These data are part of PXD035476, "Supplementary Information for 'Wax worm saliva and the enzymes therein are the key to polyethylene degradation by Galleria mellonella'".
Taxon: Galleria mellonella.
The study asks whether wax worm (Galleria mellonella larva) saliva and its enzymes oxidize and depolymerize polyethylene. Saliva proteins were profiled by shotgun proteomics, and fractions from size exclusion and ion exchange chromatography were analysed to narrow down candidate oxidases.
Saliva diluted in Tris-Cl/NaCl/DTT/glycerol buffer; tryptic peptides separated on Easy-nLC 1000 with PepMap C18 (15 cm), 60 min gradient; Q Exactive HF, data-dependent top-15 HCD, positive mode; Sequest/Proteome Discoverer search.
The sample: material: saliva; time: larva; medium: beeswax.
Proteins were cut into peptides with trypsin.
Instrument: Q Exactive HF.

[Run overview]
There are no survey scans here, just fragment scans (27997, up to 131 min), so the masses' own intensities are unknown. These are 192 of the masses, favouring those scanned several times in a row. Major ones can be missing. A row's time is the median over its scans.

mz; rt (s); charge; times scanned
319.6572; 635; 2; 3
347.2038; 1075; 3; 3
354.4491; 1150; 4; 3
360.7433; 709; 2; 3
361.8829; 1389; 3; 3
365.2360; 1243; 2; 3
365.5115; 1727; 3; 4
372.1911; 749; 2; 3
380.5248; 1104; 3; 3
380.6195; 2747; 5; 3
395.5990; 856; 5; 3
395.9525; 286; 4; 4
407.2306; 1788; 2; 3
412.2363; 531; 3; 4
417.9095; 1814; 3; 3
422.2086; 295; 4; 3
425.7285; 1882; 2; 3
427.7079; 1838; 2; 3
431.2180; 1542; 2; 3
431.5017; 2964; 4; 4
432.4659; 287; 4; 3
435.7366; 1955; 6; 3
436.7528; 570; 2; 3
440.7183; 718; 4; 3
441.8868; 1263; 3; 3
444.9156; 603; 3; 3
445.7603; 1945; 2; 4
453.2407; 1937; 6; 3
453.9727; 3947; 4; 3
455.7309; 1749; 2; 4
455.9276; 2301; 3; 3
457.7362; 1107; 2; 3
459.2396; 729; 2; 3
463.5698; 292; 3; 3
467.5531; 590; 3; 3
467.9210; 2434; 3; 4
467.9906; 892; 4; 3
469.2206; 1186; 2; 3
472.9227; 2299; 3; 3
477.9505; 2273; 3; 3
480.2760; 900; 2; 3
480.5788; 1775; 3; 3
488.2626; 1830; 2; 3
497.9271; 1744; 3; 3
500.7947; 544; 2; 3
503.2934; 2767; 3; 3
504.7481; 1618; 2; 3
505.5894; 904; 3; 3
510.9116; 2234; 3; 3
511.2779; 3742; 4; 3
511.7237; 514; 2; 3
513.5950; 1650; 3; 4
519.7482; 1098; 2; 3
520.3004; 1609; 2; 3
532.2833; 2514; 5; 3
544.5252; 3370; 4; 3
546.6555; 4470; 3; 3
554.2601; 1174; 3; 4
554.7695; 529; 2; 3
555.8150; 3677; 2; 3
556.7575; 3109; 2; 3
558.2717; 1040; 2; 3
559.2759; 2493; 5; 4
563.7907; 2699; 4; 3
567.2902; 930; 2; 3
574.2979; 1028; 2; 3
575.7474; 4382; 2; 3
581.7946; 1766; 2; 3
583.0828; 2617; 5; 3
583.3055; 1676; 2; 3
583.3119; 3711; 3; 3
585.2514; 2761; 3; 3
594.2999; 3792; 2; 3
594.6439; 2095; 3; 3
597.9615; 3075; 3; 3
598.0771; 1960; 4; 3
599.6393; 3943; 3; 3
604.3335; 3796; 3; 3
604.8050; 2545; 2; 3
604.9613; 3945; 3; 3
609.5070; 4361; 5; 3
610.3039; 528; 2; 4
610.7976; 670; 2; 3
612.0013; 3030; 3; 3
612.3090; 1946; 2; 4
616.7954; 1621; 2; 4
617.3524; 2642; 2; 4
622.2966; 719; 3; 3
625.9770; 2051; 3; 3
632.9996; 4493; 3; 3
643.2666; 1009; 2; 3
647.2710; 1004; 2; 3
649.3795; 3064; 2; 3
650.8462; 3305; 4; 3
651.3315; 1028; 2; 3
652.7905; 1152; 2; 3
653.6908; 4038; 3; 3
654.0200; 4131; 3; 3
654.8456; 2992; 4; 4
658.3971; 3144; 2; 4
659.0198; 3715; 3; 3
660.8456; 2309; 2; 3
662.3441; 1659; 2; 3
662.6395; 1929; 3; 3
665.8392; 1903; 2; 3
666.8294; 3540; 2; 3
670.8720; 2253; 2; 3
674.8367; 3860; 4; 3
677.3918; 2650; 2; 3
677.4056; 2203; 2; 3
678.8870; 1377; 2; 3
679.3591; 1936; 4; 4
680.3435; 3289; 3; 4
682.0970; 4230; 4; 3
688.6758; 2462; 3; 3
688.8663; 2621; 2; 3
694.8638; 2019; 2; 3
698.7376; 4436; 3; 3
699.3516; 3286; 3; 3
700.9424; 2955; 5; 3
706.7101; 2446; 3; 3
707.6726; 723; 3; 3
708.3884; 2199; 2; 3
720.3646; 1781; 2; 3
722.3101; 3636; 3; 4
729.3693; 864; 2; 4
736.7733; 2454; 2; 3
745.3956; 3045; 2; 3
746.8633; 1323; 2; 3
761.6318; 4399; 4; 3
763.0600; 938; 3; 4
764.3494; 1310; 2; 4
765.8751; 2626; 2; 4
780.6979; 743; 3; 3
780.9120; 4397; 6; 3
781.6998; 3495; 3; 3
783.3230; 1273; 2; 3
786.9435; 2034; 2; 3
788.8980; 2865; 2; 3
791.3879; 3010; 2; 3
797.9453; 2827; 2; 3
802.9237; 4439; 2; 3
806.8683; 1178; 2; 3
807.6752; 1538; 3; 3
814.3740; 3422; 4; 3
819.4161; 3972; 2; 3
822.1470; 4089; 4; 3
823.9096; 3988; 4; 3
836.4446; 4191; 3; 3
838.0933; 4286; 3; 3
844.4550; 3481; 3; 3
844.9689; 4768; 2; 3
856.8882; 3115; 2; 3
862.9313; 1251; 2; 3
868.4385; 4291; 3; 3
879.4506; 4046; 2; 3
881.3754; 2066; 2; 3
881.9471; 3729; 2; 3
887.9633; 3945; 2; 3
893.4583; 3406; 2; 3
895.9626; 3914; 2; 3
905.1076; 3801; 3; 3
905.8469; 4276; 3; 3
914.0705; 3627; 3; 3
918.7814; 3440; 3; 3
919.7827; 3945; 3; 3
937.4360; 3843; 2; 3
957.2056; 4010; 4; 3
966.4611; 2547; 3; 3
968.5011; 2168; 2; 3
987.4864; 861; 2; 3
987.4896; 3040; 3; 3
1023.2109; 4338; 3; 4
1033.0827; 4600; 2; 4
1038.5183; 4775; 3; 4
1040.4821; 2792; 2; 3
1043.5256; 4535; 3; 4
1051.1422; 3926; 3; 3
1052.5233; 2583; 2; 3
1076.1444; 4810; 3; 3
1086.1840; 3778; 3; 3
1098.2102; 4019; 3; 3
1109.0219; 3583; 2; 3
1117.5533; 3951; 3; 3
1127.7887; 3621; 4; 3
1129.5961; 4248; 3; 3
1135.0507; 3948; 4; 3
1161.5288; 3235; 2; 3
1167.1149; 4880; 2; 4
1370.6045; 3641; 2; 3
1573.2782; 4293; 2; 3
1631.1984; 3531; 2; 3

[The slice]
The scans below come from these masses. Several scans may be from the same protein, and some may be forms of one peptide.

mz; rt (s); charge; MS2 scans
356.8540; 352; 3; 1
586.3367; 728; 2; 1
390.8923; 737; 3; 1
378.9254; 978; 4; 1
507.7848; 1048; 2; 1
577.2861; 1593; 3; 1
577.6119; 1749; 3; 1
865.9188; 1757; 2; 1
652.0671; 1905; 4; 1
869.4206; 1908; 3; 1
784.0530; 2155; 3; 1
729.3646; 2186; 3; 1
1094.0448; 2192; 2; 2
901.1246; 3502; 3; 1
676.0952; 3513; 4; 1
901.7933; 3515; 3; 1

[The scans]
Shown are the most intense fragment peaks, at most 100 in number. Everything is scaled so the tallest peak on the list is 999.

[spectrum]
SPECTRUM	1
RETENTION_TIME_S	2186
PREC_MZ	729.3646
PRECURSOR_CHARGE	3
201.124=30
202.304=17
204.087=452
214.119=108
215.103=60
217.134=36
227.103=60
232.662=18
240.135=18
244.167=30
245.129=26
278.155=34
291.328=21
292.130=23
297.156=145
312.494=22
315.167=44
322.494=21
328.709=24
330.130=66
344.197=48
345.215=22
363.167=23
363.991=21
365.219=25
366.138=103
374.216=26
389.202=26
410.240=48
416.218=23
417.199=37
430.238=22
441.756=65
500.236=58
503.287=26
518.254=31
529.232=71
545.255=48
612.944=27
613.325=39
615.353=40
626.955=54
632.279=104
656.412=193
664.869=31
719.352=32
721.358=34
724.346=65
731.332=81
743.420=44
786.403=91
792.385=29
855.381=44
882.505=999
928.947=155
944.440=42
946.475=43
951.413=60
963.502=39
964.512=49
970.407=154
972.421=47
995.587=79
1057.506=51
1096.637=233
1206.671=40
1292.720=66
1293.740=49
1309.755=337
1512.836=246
Assigned peaks: 656.412 y6, 328.709 y6 2+, 882.505 y8 +PE, 441.756 y8 2+, 995.587 y9 +I, 1096.637 y10 +T, 214.119 b2 +NV, 315.167 b3 +T, 297.156 b3-H2O, 410.240 b4-H2O, 204.087 HexNAc oxonium, 366.138 HexHexNAc oxonium, 1309.755 Y0, 1512.836 Y1, 201.124 int(VT), 227.103 int(PE)
Candidates:
1. NVTIPEPTAIVR carrying about 876 Da of N-glycan of unsettled composition (fairly high, 90%)
From: a variant or close relative of Possible lysine-specific histone demethylase 1-like (LOC113514762, A0ABM3MBA7)

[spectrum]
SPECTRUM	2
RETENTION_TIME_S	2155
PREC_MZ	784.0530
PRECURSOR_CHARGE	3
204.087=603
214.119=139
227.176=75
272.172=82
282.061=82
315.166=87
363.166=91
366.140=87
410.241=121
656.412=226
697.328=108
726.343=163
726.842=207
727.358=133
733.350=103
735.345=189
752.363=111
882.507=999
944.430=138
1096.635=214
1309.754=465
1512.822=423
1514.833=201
Assigned peaks: 656.412 y6, 882.507 y8 +PE, 1096.635 y10 +TI, 214.119 b2 +NV, 315.166 b3 +T, 410.241 b4-H2O, 204.087 HexNAc oxonium, 366.140 HexHexNAc oxonium, 1309.754 Y0, 1512.822 Y1
Candidates:
1. NVTIPEPTAIVR, glycosylated (about 1038 Da of glycan, composition uncertain), taking the precursor as the M+2 isotope peak (fairly high, 90%)
From: a variant or close relative of Possible lysine-specific histone demethylase 1-like (LOC113514762, A0ABM3MBA7)

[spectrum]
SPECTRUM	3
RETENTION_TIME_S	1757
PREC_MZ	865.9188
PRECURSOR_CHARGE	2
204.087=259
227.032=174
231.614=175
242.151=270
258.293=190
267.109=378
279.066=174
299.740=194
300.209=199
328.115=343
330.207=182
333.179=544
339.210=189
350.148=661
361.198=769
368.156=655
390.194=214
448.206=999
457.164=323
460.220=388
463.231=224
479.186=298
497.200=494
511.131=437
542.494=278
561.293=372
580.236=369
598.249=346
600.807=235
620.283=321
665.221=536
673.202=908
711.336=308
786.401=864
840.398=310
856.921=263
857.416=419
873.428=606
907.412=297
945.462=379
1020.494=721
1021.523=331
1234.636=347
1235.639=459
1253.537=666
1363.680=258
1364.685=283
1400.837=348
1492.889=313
Assigned peaks: 333.179 y3 +GEK, 448.206 y4 +N[Deamidated], 561.293 y5 +L, 786.401 y7 +PQ, 873.428 y8 +S, 1020.494 y9 +F, 1234.636 y11 +TL, 1363.680 y12 +E, 368.156 b3 +ETH, 497.200 b4 +E, 598.249 b5 +T, 711.336 b6 +L, 350.148 b3-H2O, 479.186 b4-H2O, 580.236 b5-H2O, 840.398 b7-H2O, 856.921 parent-H2O 2+, 242.151 int(QL), 267.109 int(HE), 460.220 int(FSPQ), 857.416 parent-H2O 2+ 13C, 1235.639 y11 13C, 1364.685 y12 13C
Candidates:
1. ETHETLFSPQLN[Deamidated]GEK (high, 99%)
From: a variant or close relative of Possible lysine-specific histone demethylase 1-like (LOC113514762, A0ABM3MBA7)

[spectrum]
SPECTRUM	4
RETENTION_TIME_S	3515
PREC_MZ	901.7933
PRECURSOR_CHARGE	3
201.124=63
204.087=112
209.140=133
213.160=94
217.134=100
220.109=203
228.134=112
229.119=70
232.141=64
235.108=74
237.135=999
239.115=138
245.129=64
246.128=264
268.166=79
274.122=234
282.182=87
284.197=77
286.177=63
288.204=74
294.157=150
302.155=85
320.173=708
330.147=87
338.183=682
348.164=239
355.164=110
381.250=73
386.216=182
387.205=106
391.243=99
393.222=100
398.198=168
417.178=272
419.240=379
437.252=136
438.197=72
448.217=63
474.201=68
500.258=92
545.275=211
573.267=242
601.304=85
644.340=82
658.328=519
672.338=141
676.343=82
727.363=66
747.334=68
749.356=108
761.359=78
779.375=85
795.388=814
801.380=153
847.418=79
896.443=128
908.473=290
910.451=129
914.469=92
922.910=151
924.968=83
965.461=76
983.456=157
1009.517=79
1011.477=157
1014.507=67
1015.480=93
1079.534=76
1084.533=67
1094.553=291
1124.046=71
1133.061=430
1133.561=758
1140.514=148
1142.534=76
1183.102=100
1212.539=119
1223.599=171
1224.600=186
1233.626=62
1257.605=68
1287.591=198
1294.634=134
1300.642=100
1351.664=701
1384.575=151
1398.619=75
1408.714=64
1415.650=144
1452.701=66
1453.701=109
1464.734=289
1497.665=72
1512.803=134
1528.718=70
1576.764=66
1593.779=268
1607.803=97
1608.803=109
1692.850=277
Assigned peaks: 386.216 y3 +PNR, 500.258 y4 +N, 601.304 y5 +T, 658.328 y6 +G, 795.388 y7 +H, 398.198 y7 2+, 908.473 y8 +I, 1094.553 y9 +W, 1223.599 y10 +E, 1294.634 y11 +A, 1351.664 y12 +G, 1464.734 y13 +L, 1593.779 y14 +E, 1692.850 y15 +V, 924.968 y17 2+ +GV, 1084.533 y20 2+ +FGD, 1133.061 y21 2+ +P, 237.135 b2 +VH, 338.183 b3 +T, 437.252 b4 +V, 910.451 b9, 1009.517 b10 +V, 1607.803 b16, 1576.764 y14-NH3, 1124.046 y21-H2O 2+, 1224.600 y23-NH3 2+, 320.173 b3-H2O, 419.240 b4-H2O, 209.140 a2, 201.124 int(TV), 217.134 int(PF-CO), 229.119 int(VE), 239.115 int(HT), 245.129 int(PF), 417.178 int(PFGD), 474.201 int(PFGDG), 573.267 int(PFGDGV), 1133.561 y21 2+ 13C, 1608.803 b16 13C
Candidates:
1. VHTVPFGDGVVELGAEWIHGTNPNR as its M+2 isotope (high, 99%)
From: a variant or close relative of Possible lysine-specific histone demethylase 1-like (LOC113514762, A0ABM3MBA7)

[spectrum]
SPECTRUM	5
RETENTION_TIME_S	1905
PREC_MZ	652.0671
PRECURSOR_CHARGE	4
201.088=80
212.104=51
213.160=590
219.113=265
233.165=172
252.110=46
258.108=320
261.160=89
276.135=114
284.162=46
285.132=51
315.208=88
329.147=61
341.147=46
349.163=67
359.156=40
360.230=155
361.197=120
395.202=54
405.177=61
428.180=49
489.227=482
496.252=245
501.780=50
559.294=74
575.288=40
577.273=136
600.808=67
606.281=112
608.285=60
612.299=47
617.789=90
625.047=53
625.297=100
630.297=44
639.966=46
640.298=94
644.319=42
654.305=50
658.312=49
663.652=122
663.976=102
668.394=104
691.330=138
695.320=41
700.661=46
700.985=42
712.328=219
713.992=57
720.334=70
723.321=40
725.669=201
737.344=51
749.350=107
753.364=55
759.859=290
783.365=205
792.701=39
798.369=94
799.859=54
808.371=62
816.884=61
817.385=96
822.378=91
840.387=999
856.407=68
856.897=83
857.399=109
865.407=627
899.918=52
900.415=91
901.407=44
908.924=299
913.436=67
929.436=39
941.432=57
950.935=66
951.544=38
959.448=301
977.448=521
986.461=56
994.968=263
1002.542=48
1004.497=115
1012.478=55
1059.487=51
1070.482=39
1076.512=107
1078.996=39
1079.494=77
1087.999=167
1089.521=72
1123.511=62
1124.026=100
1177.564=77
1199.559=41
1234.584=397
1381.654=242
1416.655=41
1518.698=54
Assigned peaks: 395.202 y3 +GYR, 496.252 y4 +T, 625.297 y5 +E, 712.328 y6 +S, 783.365 y7 +A, 840.387 y8 +G, 977.448 y9 +H, 489.227 y9 2+, 1076.512 y10 +V, 1177.564 y11 +T, 1234.584 y12 +G, 1381.654 y13 +F, 691.330 y13 2+, 759.859 y14 2+ +H, 816.884 y15 2+ +N, 865.407 y16 2+ +P, 577.273 y16 3+, 908.924 y17 2+ +S, 606.281 y17 3+, 959.448 y18 2+ +T, 639.966 y18 3+, 994.968 y19 2+ +A, 663.652 y19 3+, 1059.487 y20 2+ +E, 1087.999 y21 2+ +G, 725.669 y21 3+, 1123.511 y22 2+ +A, 749.350 y22 3+, 798.369 y23 3+ +F, 213.160 b2 +VL, 360.230 b3 +F, 822.378 y8-H2O, 808.371 y15-NH3 2+, 856.407 y16-H2O 2+, 856.897 y16-NH3 2+, 899.918 y17-H2O 2+, 900.415 y17-NH3 2+, 950.935 y18-NH3 2+, 986.461 y19-NH3 2+, 1078.996 y21-H2O 2+, 1079.494 y21-NH3 2+, 201.088 int(EA), 212.104 int(PN), 219.113 int(FA), 233.165 int(LF-CO), 252.110 int(NH), 258.108 int(AGE), 261.160 int(LF), 276.135 int(FAG), 329.147 int(AGEA), 349.163 int(PNH), 359.156 int(GEAT), 405.177 int(FAGE), 654.305 int(PNHFGT), 640.298 y18 3+ 13C, 817.385 y15 2+ 13C, 857.399 y16-NH3 2+ 13C
Candidates:
1. VLFAGEATSPNHFGTVHGASETGYR (high, 99%)
From: a variant or close relative of Possible lysine-specific histone demethylase 1-like (LOC113514762, A0ABM3MBA7)

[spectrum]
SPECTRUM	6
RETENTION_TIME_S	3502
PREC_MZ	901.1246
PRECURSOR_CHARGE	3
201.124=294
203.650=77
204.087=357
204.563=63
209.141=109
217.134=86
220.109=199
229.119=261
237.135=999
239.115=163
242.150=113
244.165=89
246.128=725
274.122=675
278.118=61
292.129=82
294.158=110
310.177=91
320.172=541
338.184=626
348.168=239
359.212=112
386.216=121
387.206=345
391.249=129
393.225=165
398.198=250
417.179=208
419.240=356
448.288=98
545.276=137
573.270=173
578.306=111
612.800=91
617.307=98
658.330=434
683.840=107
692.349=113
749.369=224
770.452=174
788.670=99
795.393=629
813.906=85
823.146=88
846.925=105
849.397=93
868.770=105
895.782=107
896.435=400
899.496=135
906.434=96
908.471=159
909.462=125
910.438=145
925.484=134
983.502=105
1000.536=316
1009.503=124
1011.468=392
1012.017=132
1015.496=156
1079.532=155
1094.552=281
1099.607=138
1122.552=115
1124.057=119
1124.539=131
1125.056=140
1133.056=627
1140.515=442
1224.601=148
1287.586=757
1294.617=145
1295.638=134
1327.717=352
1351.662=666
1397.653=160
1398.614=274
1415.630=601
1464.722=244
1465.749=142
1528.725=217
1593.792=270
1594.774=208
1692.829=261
Assigned peaks: 386.216 y3 +PNR, 658.330 y6 +GTN, 795.393 y7 +H, 398.198 y7 2+, 908.471 y8 +I, 1094.552 y9 +W, 1294.617 y11 +AE, 1351.662 y12 +G, 1464.722 y13 +L, 1593.792 y14 +E, 1692.829 y15 +V, 846.925 y15 2+, 1133.056 y21 2+, 237.135 b2 +VH, 338.184 b3 +T, 910.438 b9, 1009.503 b10 +V, 1124.057 y21-H2O 2+, 1124.539 y21-NH3 2+, 1224.601 y23-NH3 2+, 320.172 b3-H2O, 419.240 b4-H2O, 209.141 a2, 242.150 int(LGA), 417.179 int(PFGD), 573.270 int(PFGDGV)
Candidates:
1. VHTVPFGDGVVELGAEWIHGTNPNR (high, 99%)
From: a variant or close relative of Possible lysine-specific histone demethylase 1-like (LOC113514762, A0ABM3MBA7)

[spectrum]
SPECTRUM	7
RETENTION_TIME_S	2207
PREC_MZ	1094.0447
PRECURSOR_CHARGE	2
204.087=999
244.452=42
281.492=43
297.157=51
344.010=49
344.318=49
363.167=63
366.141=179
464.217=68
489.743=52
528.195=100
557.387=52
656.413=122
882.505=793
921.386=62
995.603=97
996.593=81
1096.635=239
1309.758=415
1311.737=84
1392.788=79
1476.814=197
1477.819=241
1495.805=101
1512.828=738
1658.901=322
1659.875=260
Assigned peaks: 656.413 y6, 882.505 y8 +PE, 995.603 y9 +I, 1096.635 y10 +T, 297.157 b3-H2O, 204.087 HexNAc oxonium, 366.141 HexHexNAc oxonium, 528.195 Hex2HexNAc oxonium, 1309.758 Y0, 1512.828 Y1, 1658.901 Y1+Fuc
Candidates:
1. N[Glycan:HexNAc2Hex2Fuc1]VTIPEPTAIVR as its M+1 isotope (fairly high, 90%)
From: a variant or close relative of Possible lysine-specific histone demethylase 1-like (LOC113514762, A0ABM3MBA7)

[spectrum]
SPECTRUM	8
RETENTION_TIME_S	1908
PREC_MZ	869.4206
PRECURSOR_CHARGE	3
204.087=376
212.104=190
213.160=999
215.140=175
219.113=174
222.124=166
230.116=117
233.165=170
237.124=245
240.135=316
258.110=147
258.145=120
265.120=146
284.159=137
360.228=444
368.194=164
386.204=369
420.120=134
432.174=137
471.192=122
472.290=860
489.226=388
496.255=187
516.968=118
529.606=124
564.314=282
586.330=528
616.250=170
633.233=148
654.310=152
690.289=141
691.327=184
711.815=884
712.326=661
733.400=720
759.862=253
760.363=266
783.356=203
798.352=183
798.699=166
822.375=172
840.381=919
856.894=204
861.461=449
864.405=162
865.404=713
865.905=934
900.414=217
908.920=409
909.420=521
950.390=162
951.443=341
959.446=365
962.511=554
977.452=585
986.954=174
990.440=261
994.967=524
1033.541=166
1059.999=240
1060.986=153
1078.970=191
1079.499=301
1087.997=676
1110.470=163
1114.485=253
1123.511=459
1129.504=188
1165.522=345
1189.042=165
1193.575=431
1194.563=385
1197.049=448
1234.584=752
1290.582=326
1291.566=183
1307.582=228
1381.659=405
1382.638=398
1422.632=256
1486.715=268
Assigned peaks: 496.255 y4, 712.326 y6 +SE, 783.356 y7 +A, 840.381 y8 +G, 977.452 y9 +H, 489.226 y9 2+, 1234.584 y12 +GTV, 1381.659 y13 +F, 691.327 y13 2+, 759.862 y14 2+ +H, 865.404 y16 2+ +PN, 908.920 y17 2+ +S, 959.446 y18 2+ +T, 994.967 y19 2+ +A, 1087.997 y21 2+ +GE, 1123.511 y22 2+ +A, 1197.049 y23 2+ +F, 213.160 b2 +VL, 360.228 b3 +F, 822.375 y8-H2O, 856.894 y16-NH3 2+, 900.414 y17-NH3 2+, 1079.499 y21-NH3 2+, 212.104 int(PN), 219.113 int(FA), 240.135 int(GTV-H2O), 258.110 int(AGE), 258.145 int(GTV), 760.363 y14 2+ 13C, 865.905 y16 2+ 13C, 909.420 y17 2+ 13C
Candidates:
1. VLFAGEATSPNHFGTVHGASETGYR as its M+1 isotope (high, 99%)
From: a variant or close relative of Possible lysine-specific histone demethylase 1-like (LOC113514762, A0ABM3MBA7)

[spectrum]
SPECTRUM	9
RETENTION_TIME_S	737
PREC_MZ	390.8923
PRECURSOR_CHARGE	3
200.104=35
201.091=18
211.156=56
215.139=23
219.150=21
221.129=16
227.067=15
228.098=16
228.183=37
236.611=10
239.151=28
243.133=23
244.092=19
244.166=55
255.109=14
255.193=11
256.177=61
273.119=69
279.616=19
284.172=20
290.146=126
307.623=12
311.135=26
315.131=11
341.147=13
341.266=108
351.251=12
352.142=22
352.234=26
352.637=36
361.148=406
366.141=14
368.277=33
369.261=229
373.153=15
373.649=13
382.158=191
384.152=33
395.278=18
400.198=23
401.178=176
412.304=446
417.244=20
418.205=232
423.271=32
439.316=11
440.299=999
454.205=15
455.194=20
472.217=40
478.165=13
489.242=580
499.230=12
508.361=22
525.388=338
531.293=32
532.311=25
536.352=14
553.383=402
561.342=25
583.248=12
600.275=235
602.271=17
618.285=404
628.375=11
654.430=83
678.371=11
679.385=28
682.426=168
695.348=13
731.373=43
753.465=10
Assigned peaks: 290.146 y2 +DR, 418.205 y3 +Q, 489.242 y4 +A, 618.285 y5 +E, 731.373 y6 +L, 256.177 b2 +RV, 369.261 b3 +L, 440.299 b4 +A, 553.383 b5 +L, 682.426 b6 +E, 753.465 b7 +A, 273.119 y2-NH3, 400.198 y3-H2O, 401.178 y3-NH3, 201.091 y3-NH3 2+, 472.217 y4-NH3, 236.611 y4-NH3 2+, 600.275 y5-H2O, 239.151 b2-NH3, 351.251 b3-H2O, 352.234 b3-NH3, 423.271 b4-NH3, 536.352 b5-NH3, 228.183 a2, 341.266 a3, 412.304 a4, 525.388 a5, 654.430 a6, 200.104 int(AQ), 215.139 int(LE-CO), 243.133 int(LE), 244.092 int(QD), 315.131 int(AQD)
Candidates:
1. RVLALEAQDR (high, 99%)
From: Possible lysine-specific histone demethylase 1-like (LOC113514762, A0ABM3MBA7)

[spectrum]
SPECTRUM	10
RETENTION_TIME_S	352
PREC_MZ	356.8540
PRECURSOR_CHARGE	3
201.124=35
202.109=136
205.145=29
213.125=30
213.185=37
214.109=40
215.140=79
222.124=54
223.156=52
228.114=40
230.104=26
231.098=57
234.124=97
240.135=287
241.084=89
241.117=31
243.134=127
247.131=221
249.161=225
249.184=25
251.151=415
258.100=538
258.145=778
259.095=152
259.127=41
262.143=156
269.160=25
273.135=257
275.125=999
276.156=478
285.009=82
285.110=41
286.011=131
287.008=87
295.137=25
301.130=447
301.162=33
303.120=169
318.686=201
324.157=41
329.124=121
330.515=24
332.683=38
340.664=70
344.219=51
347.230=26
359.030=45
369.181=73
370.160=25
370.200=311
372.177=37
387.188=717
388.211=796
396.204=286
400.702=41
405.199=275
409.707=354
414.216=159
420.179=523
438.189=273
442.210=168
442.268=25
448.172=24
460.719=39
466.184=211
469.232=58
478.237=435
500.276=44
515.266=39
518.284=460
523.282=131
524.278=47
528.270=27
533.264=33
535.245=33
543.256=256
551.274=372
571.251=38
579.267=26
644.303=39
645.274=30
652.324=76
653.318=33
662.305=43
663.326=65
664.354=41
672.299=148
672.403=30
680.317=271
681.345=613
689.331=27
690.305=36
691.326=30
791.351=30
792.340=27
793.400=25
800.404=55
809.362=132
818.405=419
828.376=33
Assigned peaks: 276.156 y2 +Q[Deamidated]K, 405.199 y3 +E, 518.284 y4 +L, 681.345 y5 +Y, 818.405 y6 +H, 409.707 y6 2+, 478.237 y7 2+ +H, 251.151 b2 +IH, 388.211 b3 +H, 551.274 b4 +Y, 664.354 b5 +L, 332.683 b5 2+, 793.400 b6 +E, 258.145 y2-H2O, 259.127 y2-NH3, 387.188 y3-H2O, 500.276 y4-H2O, 400.702 y6-H2O 2+, 469.232 y7-H2O 2+, 370.200 b3-H2O, 533.264 b4-H2O, 223.156 a2, 523.282 a4, 372.177 int(LEQ[Deamidated]), 414.216 int(HYL), 438.189 int(HHY), 535.245 int(YLEQ[Deamidated]), 543.256 int(HYLE)
Candidates:
1. IHHYLEQ[Deamidated]K (high, 99%)
From: a variant or close relative of Possible lysine-specific histone demethylase 1-like (LOC113514762, A0ABM3MBA7)

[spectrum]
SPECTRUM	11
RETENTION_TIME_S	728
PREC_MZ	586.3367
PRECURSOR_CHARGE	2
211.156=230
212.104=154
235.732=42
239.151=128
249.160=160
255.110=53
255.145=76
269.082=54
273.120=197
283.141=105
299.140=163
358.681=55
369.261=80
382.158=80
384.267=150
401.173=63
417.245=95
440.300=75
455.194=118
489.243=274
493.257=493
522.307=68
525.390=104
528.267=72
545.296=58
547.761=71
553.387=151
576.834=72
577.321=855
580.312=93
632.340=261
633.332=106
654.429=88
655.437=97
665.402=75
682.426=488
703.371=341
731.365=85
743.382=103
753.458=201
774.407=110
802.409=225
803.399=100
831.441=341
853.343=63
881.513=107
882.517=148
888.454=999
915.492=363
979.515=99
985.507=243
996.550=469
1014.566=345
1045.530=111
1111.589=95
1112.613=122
Assigned peaks: 489.243 y4, 731.365 y6 +LE, 802.409 y7 +A, 915.492 y8 +L, 1014.566 y9 +V, 369.261 b3 +RVL, 440.300 b4 +A, 553.387 b5 +L, 682.426 b6 +E, 753.458 b7 +A, 881.513 b8 +Q, 996.550 b9 +D, 273.120 y2-NH3, 401.173 y3-NH3, 239.151 b2-NH3, 665.402 b6-NH3, 979.515 b9-NH3, 525.390 a5, 654.429 a6, 576.834 parent-H2O 2+, 577.321 parent-NH3 2+, 655.437 a6 13C, 882.517 b8 13C
Candidates:
1. RVLALEAQDR as its M+1 isotope (high, 99%)
From: Possible lysine-specific histone demethylase 1-like (LOC113514762, A0ABM3MBA7)

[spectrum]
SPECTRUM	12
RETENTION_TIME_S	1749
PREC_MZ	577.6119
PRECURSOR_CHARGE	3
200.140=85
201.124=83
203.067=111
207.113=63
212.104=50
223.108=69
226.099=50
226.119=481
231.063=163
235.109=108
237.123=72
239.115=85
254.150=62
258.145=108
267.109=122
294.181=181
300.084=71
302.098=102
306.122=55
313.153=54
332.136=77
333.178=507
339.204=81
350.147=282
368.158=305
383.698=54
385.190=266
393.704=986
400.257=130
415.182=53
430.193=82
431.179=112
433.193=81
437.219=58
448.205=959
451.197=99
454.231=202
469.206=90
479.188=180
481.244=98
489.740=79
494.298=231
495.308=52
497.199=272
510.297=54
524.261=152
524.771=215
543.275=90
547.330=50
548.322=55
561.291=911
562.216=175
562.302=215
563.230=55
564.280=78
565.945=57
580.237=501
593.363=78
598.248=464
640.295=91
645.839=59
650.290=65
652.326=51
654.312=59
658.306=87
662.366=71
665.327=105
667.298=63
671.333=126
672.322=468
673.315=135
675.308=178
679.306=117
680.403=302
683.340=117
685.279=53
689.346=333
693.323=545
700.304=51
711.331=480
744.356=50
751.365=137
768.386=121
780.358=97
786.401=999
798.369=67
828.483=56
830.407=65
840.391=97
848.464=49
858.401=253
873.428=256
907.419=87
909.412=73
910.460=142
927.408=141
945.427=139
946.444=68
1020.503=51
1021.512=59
Same neutral mass as scan 3, in a different charge state and at about the same time. Shared peaks include that scan's b5, b6, y3, y4, y5, y7, y8 and y9.
Assigned peaks: 333.178 y3 +GEK, 448.205 y4 +N[Deamidated], 561.291 y5 +L, 689.346 y6 +Q, 786.401 y7 +P, 393.704 y7 2+, 873.428 y8 +S, 437.219 y8 2+, 1020.503 y9 +F, 368.158 b3 +ETH, 497.199 b4 +E, 598.248 b5 +T, 711.331 b6 +L, 858.401 b7 +F, 945.427 b8 +S, 258.145 y2-H2O, 430.193 y4-H2O, 431.179 y4-NH3, 543.275 y5-H2O, 671.333 y6-H2O, 672.322 y6-NH3, 768.386 y7-H2O, 385.190 y7-NH3 2+, 350.147 b3-H2O, 479.188 b4-H2O, 580.237 b5-H2O, 693.323 b6-H2O, 840.391 b7-H2O, 469.206 a4, 683.340 a6, 830.407 a7, 207.113 int(FS-CO), 226.119 int(PQ), 235.109 int(FS), 239.115 int(TH), 267.109 int(HE), 302.098 int(N[Deamidated]GE), 313.153 int(SPQ), 339.204 int(PQL), 415.182 int(LN[Deamidated]GE), 454.231 int(PQLN[Deamidated]), 481.244 int(HETL), 640.295 int(PQLN[Deamidated]GE), 1021.512 y9 13C
Candidates:
1. ETHETLFSPQLN[Deamidated]GEK (high, 99%)
From: a variant or close relative of Possible lysine-specific histone demethylase 1-like (LOC113514762, A0ABM3MBA7)

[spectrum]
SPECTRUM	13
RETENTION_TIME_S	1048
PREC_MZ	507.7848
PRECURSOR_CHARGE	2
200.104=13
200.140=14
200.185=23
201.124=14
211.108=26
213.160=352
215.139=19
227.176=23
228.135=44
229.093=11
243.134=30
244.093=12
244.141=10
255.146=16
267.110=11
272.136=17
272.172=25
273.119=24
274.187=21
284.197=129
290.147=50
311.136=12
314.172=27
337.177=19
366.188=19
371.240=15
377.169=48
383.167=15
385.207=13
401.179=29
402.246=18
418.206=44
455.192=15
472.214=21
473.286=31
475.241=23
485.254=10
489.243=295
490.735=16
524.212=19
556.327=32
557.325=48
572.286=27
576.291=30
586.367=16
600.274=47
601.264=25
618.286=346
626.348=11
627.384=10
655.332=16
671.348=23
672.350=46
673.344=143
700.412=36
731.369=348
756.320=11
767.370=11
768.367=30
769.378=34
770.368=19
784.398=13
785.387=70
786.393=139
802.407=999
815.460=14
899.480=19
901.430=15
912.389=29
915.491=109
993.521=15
Against scan 9, this peptide measures about 156.10 Da lighter. Shared peaks include scan 9's y2, y3, y4, y5 and y6. Moved by the same mass: scan 9's b3 to 213.160 (b2 here), b4 to 284.197 (b3 here).
Assigned peaks: 290.147 y2 +DR, 418.206 y3 +Q, 489.243 y4 +A, 618.286 y5 +E, 731.369 y6 +L, 366.188 y6 2+, 802.407 y7 +A, 915.491 y8 +L, 213.160 b2 +VL, 284.197 b3 +A, 272.136 y2-H2O, 273.119 y2-NH3, 401.179 y3-NH3, 472.214 y4-NH3, 600.274 y5-H2O, 601.264 y5-NH3, 784.398 y7-H2O, 785.387 y7-NH3, 200.104 int(AQ), 215.139 int(LE-CO), 243.134 int(LE), 244.093 int(QD), 314.172 int(ALE), 385.207 int(ALEA)
Candidates:
1. VLALEAQDR (high, 99%)
From: Possible lysine-specific histone demethylase 1-like (LOC113514762, A0ABM3MBA7)

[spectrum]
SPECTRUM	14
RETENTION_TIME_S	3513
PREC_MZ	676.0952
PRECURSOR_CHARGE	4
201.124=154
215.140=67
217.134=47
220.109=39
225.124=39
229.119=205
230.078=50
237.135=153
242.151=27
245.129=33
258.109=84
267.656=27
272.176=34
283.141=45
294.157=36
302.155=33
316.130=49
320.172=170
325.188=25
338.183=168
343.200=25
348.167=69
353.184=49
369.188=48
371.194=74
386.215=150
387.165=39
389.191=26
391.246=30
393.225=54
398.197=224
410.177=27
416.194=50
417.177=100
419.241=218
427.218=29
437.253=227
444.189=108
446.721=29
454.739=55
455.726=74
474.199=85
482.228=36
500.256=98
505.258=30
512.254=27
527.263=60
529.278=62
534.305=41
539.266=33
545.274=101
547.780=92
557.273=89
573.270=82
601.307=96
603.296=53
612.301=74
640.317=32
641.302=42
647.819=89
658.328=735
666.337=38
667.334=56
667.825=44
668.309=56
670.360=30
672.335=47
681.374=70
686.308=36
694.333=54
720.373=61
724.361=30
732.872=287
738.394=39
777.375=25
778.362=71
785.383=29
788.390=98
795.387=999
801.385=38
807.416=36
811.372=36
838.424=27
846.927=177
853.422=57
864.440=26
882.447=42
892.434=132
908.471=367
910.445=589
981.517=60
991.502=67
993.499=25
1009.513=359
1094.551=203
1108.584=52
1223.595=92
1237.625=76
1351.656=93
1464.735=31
The same neutral mass as scan 6, at another charge and at about the same time. Shared peaks include that scan's y6, y7, y7 2+, y8, y9, y12, y13 and y15 2+.
Assigned peaks: 386.215 y3 +PNR, 500.256 y4 +N, 601.307 y5 +T, 658.328 y6 +G, 795.387 y7 +H, 398.197 y7 2+, 908.471 y8 +I, 454.739 y8 2+, 1094.551 y9 +W, 547.780 y9 2+, 1223.595 y10 +E, 612.301 y10 2+, 647.819 y11 2+ +A, 1351.656 y12 +G, 1464.735 y13 +L, 732.872 y13 2+, 846.927 y15 2+ +VE, 237.135 b2 +VH, 338.183 b3 +T, 437.253 b4 +V, 534.305 b5 +P, 267.656 b5 2+, 681.374 b6 +F, 738.394 b7 +G, 853.422 b8 +D, 427.218 b8 2+, 910.445 b9 +G, 455.726 b9 2+, 1009.513 b10 +V, 505.258 b10 2+, 1108.584 b11 +V, 1237.625 b12 +E, 369.188 y3-NH3, 640.317 y6-H2O, 641.302 y6-NH3, 777.375 y7-H2O, 778.362 y7-NH3, 389.191 y7-H2O 2+, 539.266 y9-NH3 2+, 603.296 y10-H2O 2+, 724.361 y13-NH3 2+, 788.390 y14-H2O 2+, 320.172 b3-H2O, 419.241 b4-H2O, 892.434 b9-H2O, 446.721 b9-H2O 2+, 991.502 b10-H2O, 882.447 a9, 981.517 a10, 201.124 int(TV), 217.134 int(PF-CO), 229.119 int(VE), 230.078 int(GDG), 242.151 int(LGA), 245.129 int(PF), 258.109 int(GAE), 316.130 int(EW), 371.194 int(DGVV), 387.165 int(AEW), 410.177 int(HGTN), 417.177 int(PFGD), 444.189 int(GAEW), 474.199 int(PFGDG), 573.270 int(PFGDGV)
Candidates:
1. VHTVPFGDGVVELGAEWIHGTNPNR (high, 98%)
From: a variant or close relative of Possible lysine-specific histone demethylase 1-like (LOC113514762, A0ABM3MBA7)

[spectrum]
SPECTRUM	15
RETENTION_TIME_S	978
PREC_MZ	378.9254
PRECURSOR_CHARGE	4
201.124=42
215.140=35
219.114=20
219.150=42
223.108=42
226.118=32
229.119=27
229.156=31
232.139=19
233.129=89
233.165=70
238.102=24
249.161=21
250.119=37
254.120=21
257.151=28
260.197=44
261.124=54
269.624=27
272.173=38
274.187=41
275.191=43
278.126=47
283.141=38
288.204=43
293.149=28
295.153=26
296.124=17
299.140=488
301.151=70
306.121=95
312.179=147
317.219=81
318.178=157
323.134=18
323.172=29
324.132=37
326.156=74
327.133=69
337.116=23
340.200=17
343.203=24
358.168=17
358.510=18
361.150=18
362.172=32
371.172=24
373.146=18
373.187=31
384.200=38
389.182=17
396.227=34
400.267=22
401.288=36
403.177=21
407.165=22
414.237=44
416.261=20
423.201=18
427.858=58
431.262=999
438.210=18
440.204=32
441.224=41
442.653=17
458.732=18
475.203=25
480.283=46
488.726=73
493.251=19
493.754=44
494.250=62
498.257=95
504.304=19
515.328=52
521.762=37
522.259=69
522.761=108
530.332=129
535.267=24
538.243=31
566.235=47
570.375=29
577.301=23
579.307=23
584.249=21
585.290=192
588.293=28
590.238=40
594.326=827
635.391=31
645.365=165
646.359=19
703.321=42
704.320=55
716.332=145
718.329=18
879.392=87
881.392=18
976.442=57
Assigned peaks: 312.179 y2 +HR, 498.257 y3 +W, 585.290 y4 +S, 293.149 y4 2+, 716.332 y5 +M, 879.392 y6 +Y, 440.204 y6 2+, 976.442 y7 +P, 488.726 y7 2+, 326.156 y7 3+, 295.153 y2-NH3
Candidates:
1. NVEGHPYMSWHR (fairly high, 90%)
From: a variant or close relative of Possible lysine-specific histone demethylase 1-like (LOC113514762, A0ABM3MBA7)

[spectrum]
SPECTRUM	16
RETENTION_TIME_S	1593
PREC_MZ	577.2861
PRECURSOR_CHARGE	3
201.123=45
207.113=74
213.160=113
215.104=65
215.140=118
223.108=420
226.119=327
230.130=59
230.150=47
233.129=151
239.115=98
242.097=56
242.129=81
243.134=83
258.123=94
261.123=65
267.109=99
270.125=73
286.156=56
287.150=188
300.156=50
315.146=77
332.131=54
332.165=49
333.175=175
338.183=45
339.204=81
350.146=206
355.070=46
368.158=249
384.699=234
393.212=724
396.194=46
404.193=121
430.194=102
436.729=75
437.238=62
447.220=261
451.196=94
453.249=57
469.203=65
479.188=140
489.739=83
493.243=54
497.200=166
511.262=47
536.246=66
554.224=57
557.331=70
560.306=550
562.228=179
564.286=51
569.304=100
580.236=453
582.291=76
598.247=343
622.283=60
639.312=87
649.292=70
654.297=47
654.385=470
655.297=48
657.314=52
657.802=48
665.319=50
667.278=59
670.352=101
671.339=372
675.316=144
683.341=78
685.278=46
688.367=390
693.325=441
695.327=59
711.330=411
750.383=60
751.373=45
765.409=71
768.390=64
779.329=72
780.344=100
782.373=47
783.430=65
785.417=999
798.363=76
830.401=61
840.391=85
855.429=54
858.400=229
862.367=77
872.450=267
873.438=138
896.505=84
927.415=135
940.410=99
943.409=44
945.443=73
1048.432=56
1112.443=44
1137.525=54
Against scan 12, the neutral mass is about 0.98 Da lighter. The peaks in common include that scan's b3, b4, b5, b6, b7, b8 and y3. Moved by the same mass, divided by the ion's charge: that scan's y4 to 447.220, y5 to 560.306, y6 to 688.367, y7 to 785.417, y7 2+ to 393.212.
Assigned peaks: 333.175 y3 +GEK, 447.220 y4 +N, 560.306 y5 +L, 688.367 y6 +Q, 785.417 y7 +P, 393.212 y7 2+, 872.450 y8 +S, 436.729 y8 2+, 750.383 y13 2+, 368.158 b3 +ETH, 497.200 b4 +E, 598.247 b5 +T, 711.330 b6 +L, 858.400 b7 +F, 945.443 b8 +S, 430.194 y4-NH3, 670.352 y6-H2O, 671.339 y6-NH3, 768.390 y7-NH3, 384.699 y7-NH3 2+, 855.429 y8-NH3, 350.146 b3-H2O, 479.188 b4-H2O, 580.236 b5-H2O, 693.325 b6-H2O, 840.391 b7-H2O, 927.415 b8-H2O, 469.203 a4, 683.341 a6, 830.401 a7, 215.140 int(TL), 226.119 int(PQ), 239.115 int(TH), 267.109 int(HE), 339.204 int(PQL), 453.249 int(PQLN), 639.312 int(PQLNGE)
Candidates:
1. ETHETLFSPQLNGEK (high, 99%)
From: a variant or close relative of Possible lysine-specific histone demethylase 1-like (LOC113514762, A0ABM3MBA7)

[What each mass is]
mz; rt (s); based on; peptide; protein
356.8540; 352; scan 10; IHHYLEQ[Deamidated]K; a variant or close relative of Possible lysine-specific histone demethylase 1-like (A0ABM3MBA7)
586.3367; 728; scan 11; RVLALEAQDR as its M+1 isotope; Possible lysine-specific histone demethylase 1-like (A0ABM3MBA7)
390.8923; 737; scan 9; RVLALEAQDR; Possible lysine-specific histone demethylase 1-like (A0ABM3MBA7)
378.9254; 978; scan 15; NVEGHPYMSWHR; a variant or close relative of Possible lysine-specific histone demethylase 1-like (A0ABM3MBA7)
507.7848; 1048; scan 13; VLALEAQDR; Possible lysine-specific histone demethylase 1-like (A0ABM3MBA7)
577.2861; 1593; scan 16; ETHETLFSPQLNGEK; a variant or close relative of Possible lysine-specific histone demethylase 1-like (A0ABM3MBA7)
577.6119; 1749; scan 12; ETHETLFSPQLN[Deamidated]GEK; a variant or close relative of Possible lysine-specific histone demethylase 1-like (A0ABM3MBA7)
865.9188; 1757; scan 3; ETHETLFSPQLN[Deamidated]GEK; a variant or close relative of Possible lysine-specific histone demethylase 1-like (A0ABM3MBA7)
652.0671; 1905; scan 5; VLFAGEATSPNHFGTVHGASETGYR; a variant or close relative of Possible lysine-specific histone demethylase 1-like (A0ABM3MBA7)
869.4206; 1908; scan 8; VLFAGEATSPNHFGTVHGASETGYR as its M+1 isotope; a variant or close relative of Possible lysine-specific histone demethylase 1-like (A0ABM3MBA7)
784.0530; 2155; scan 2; NVTIPEPTAIVR carrying about 1038 Da of N-glycan of unsettled composition, taking the precursor as the M+2 isotope peak; a variant or close relative of Possible lysine-specific histone demethylase 1-like (A0ABM3MBA7)
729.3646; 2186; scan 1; NVTIPEPTAIVR, glycosylated (about 876 Da of glycan, composition uncertain); a variant or close relative of Possible lysine-specific histone demethylase 1-like (A0ABM3MBA7)
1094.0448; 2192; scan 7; N[Glycan:HexNAc2Hex2Fuc1]VTIPEPTAIVR as its M+1 isotope; a variant or close relative of Possible lysine-specific histone demethylase 1-like (A0ABM3MBA7)
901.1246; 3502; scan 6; VHTVPFGDGVVELGAEWIHGTNPNR; a variant or close relative of Possible lysine-specific histone demethylase 1-like (A0ABM3MBA7)
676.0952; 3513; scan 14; VHTVPFGDGVVELGAEWIHGTNPNR; a variant or close relative of Possible lysine-specific histone demethylase 1-like (A0ABM3MBA7)
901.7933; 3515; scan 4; VHTVPFGDGVVELGAEWIHGTNPNR as its M+2 isotope; a variant or close relative of Possible lysine-specific histone demethylase 1-like (A0ABM3MBA7)

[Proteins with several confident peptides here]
- Scans 1, 2, 3, 4, 5, 6, 7, 8, 9, 10, 11, 12, 13, 14, 15 and 16: 8 peptides of Possible lysine-specific histone demethylase 1-like (LOC113514762, A0ABM3MBA7) or of its close relatives.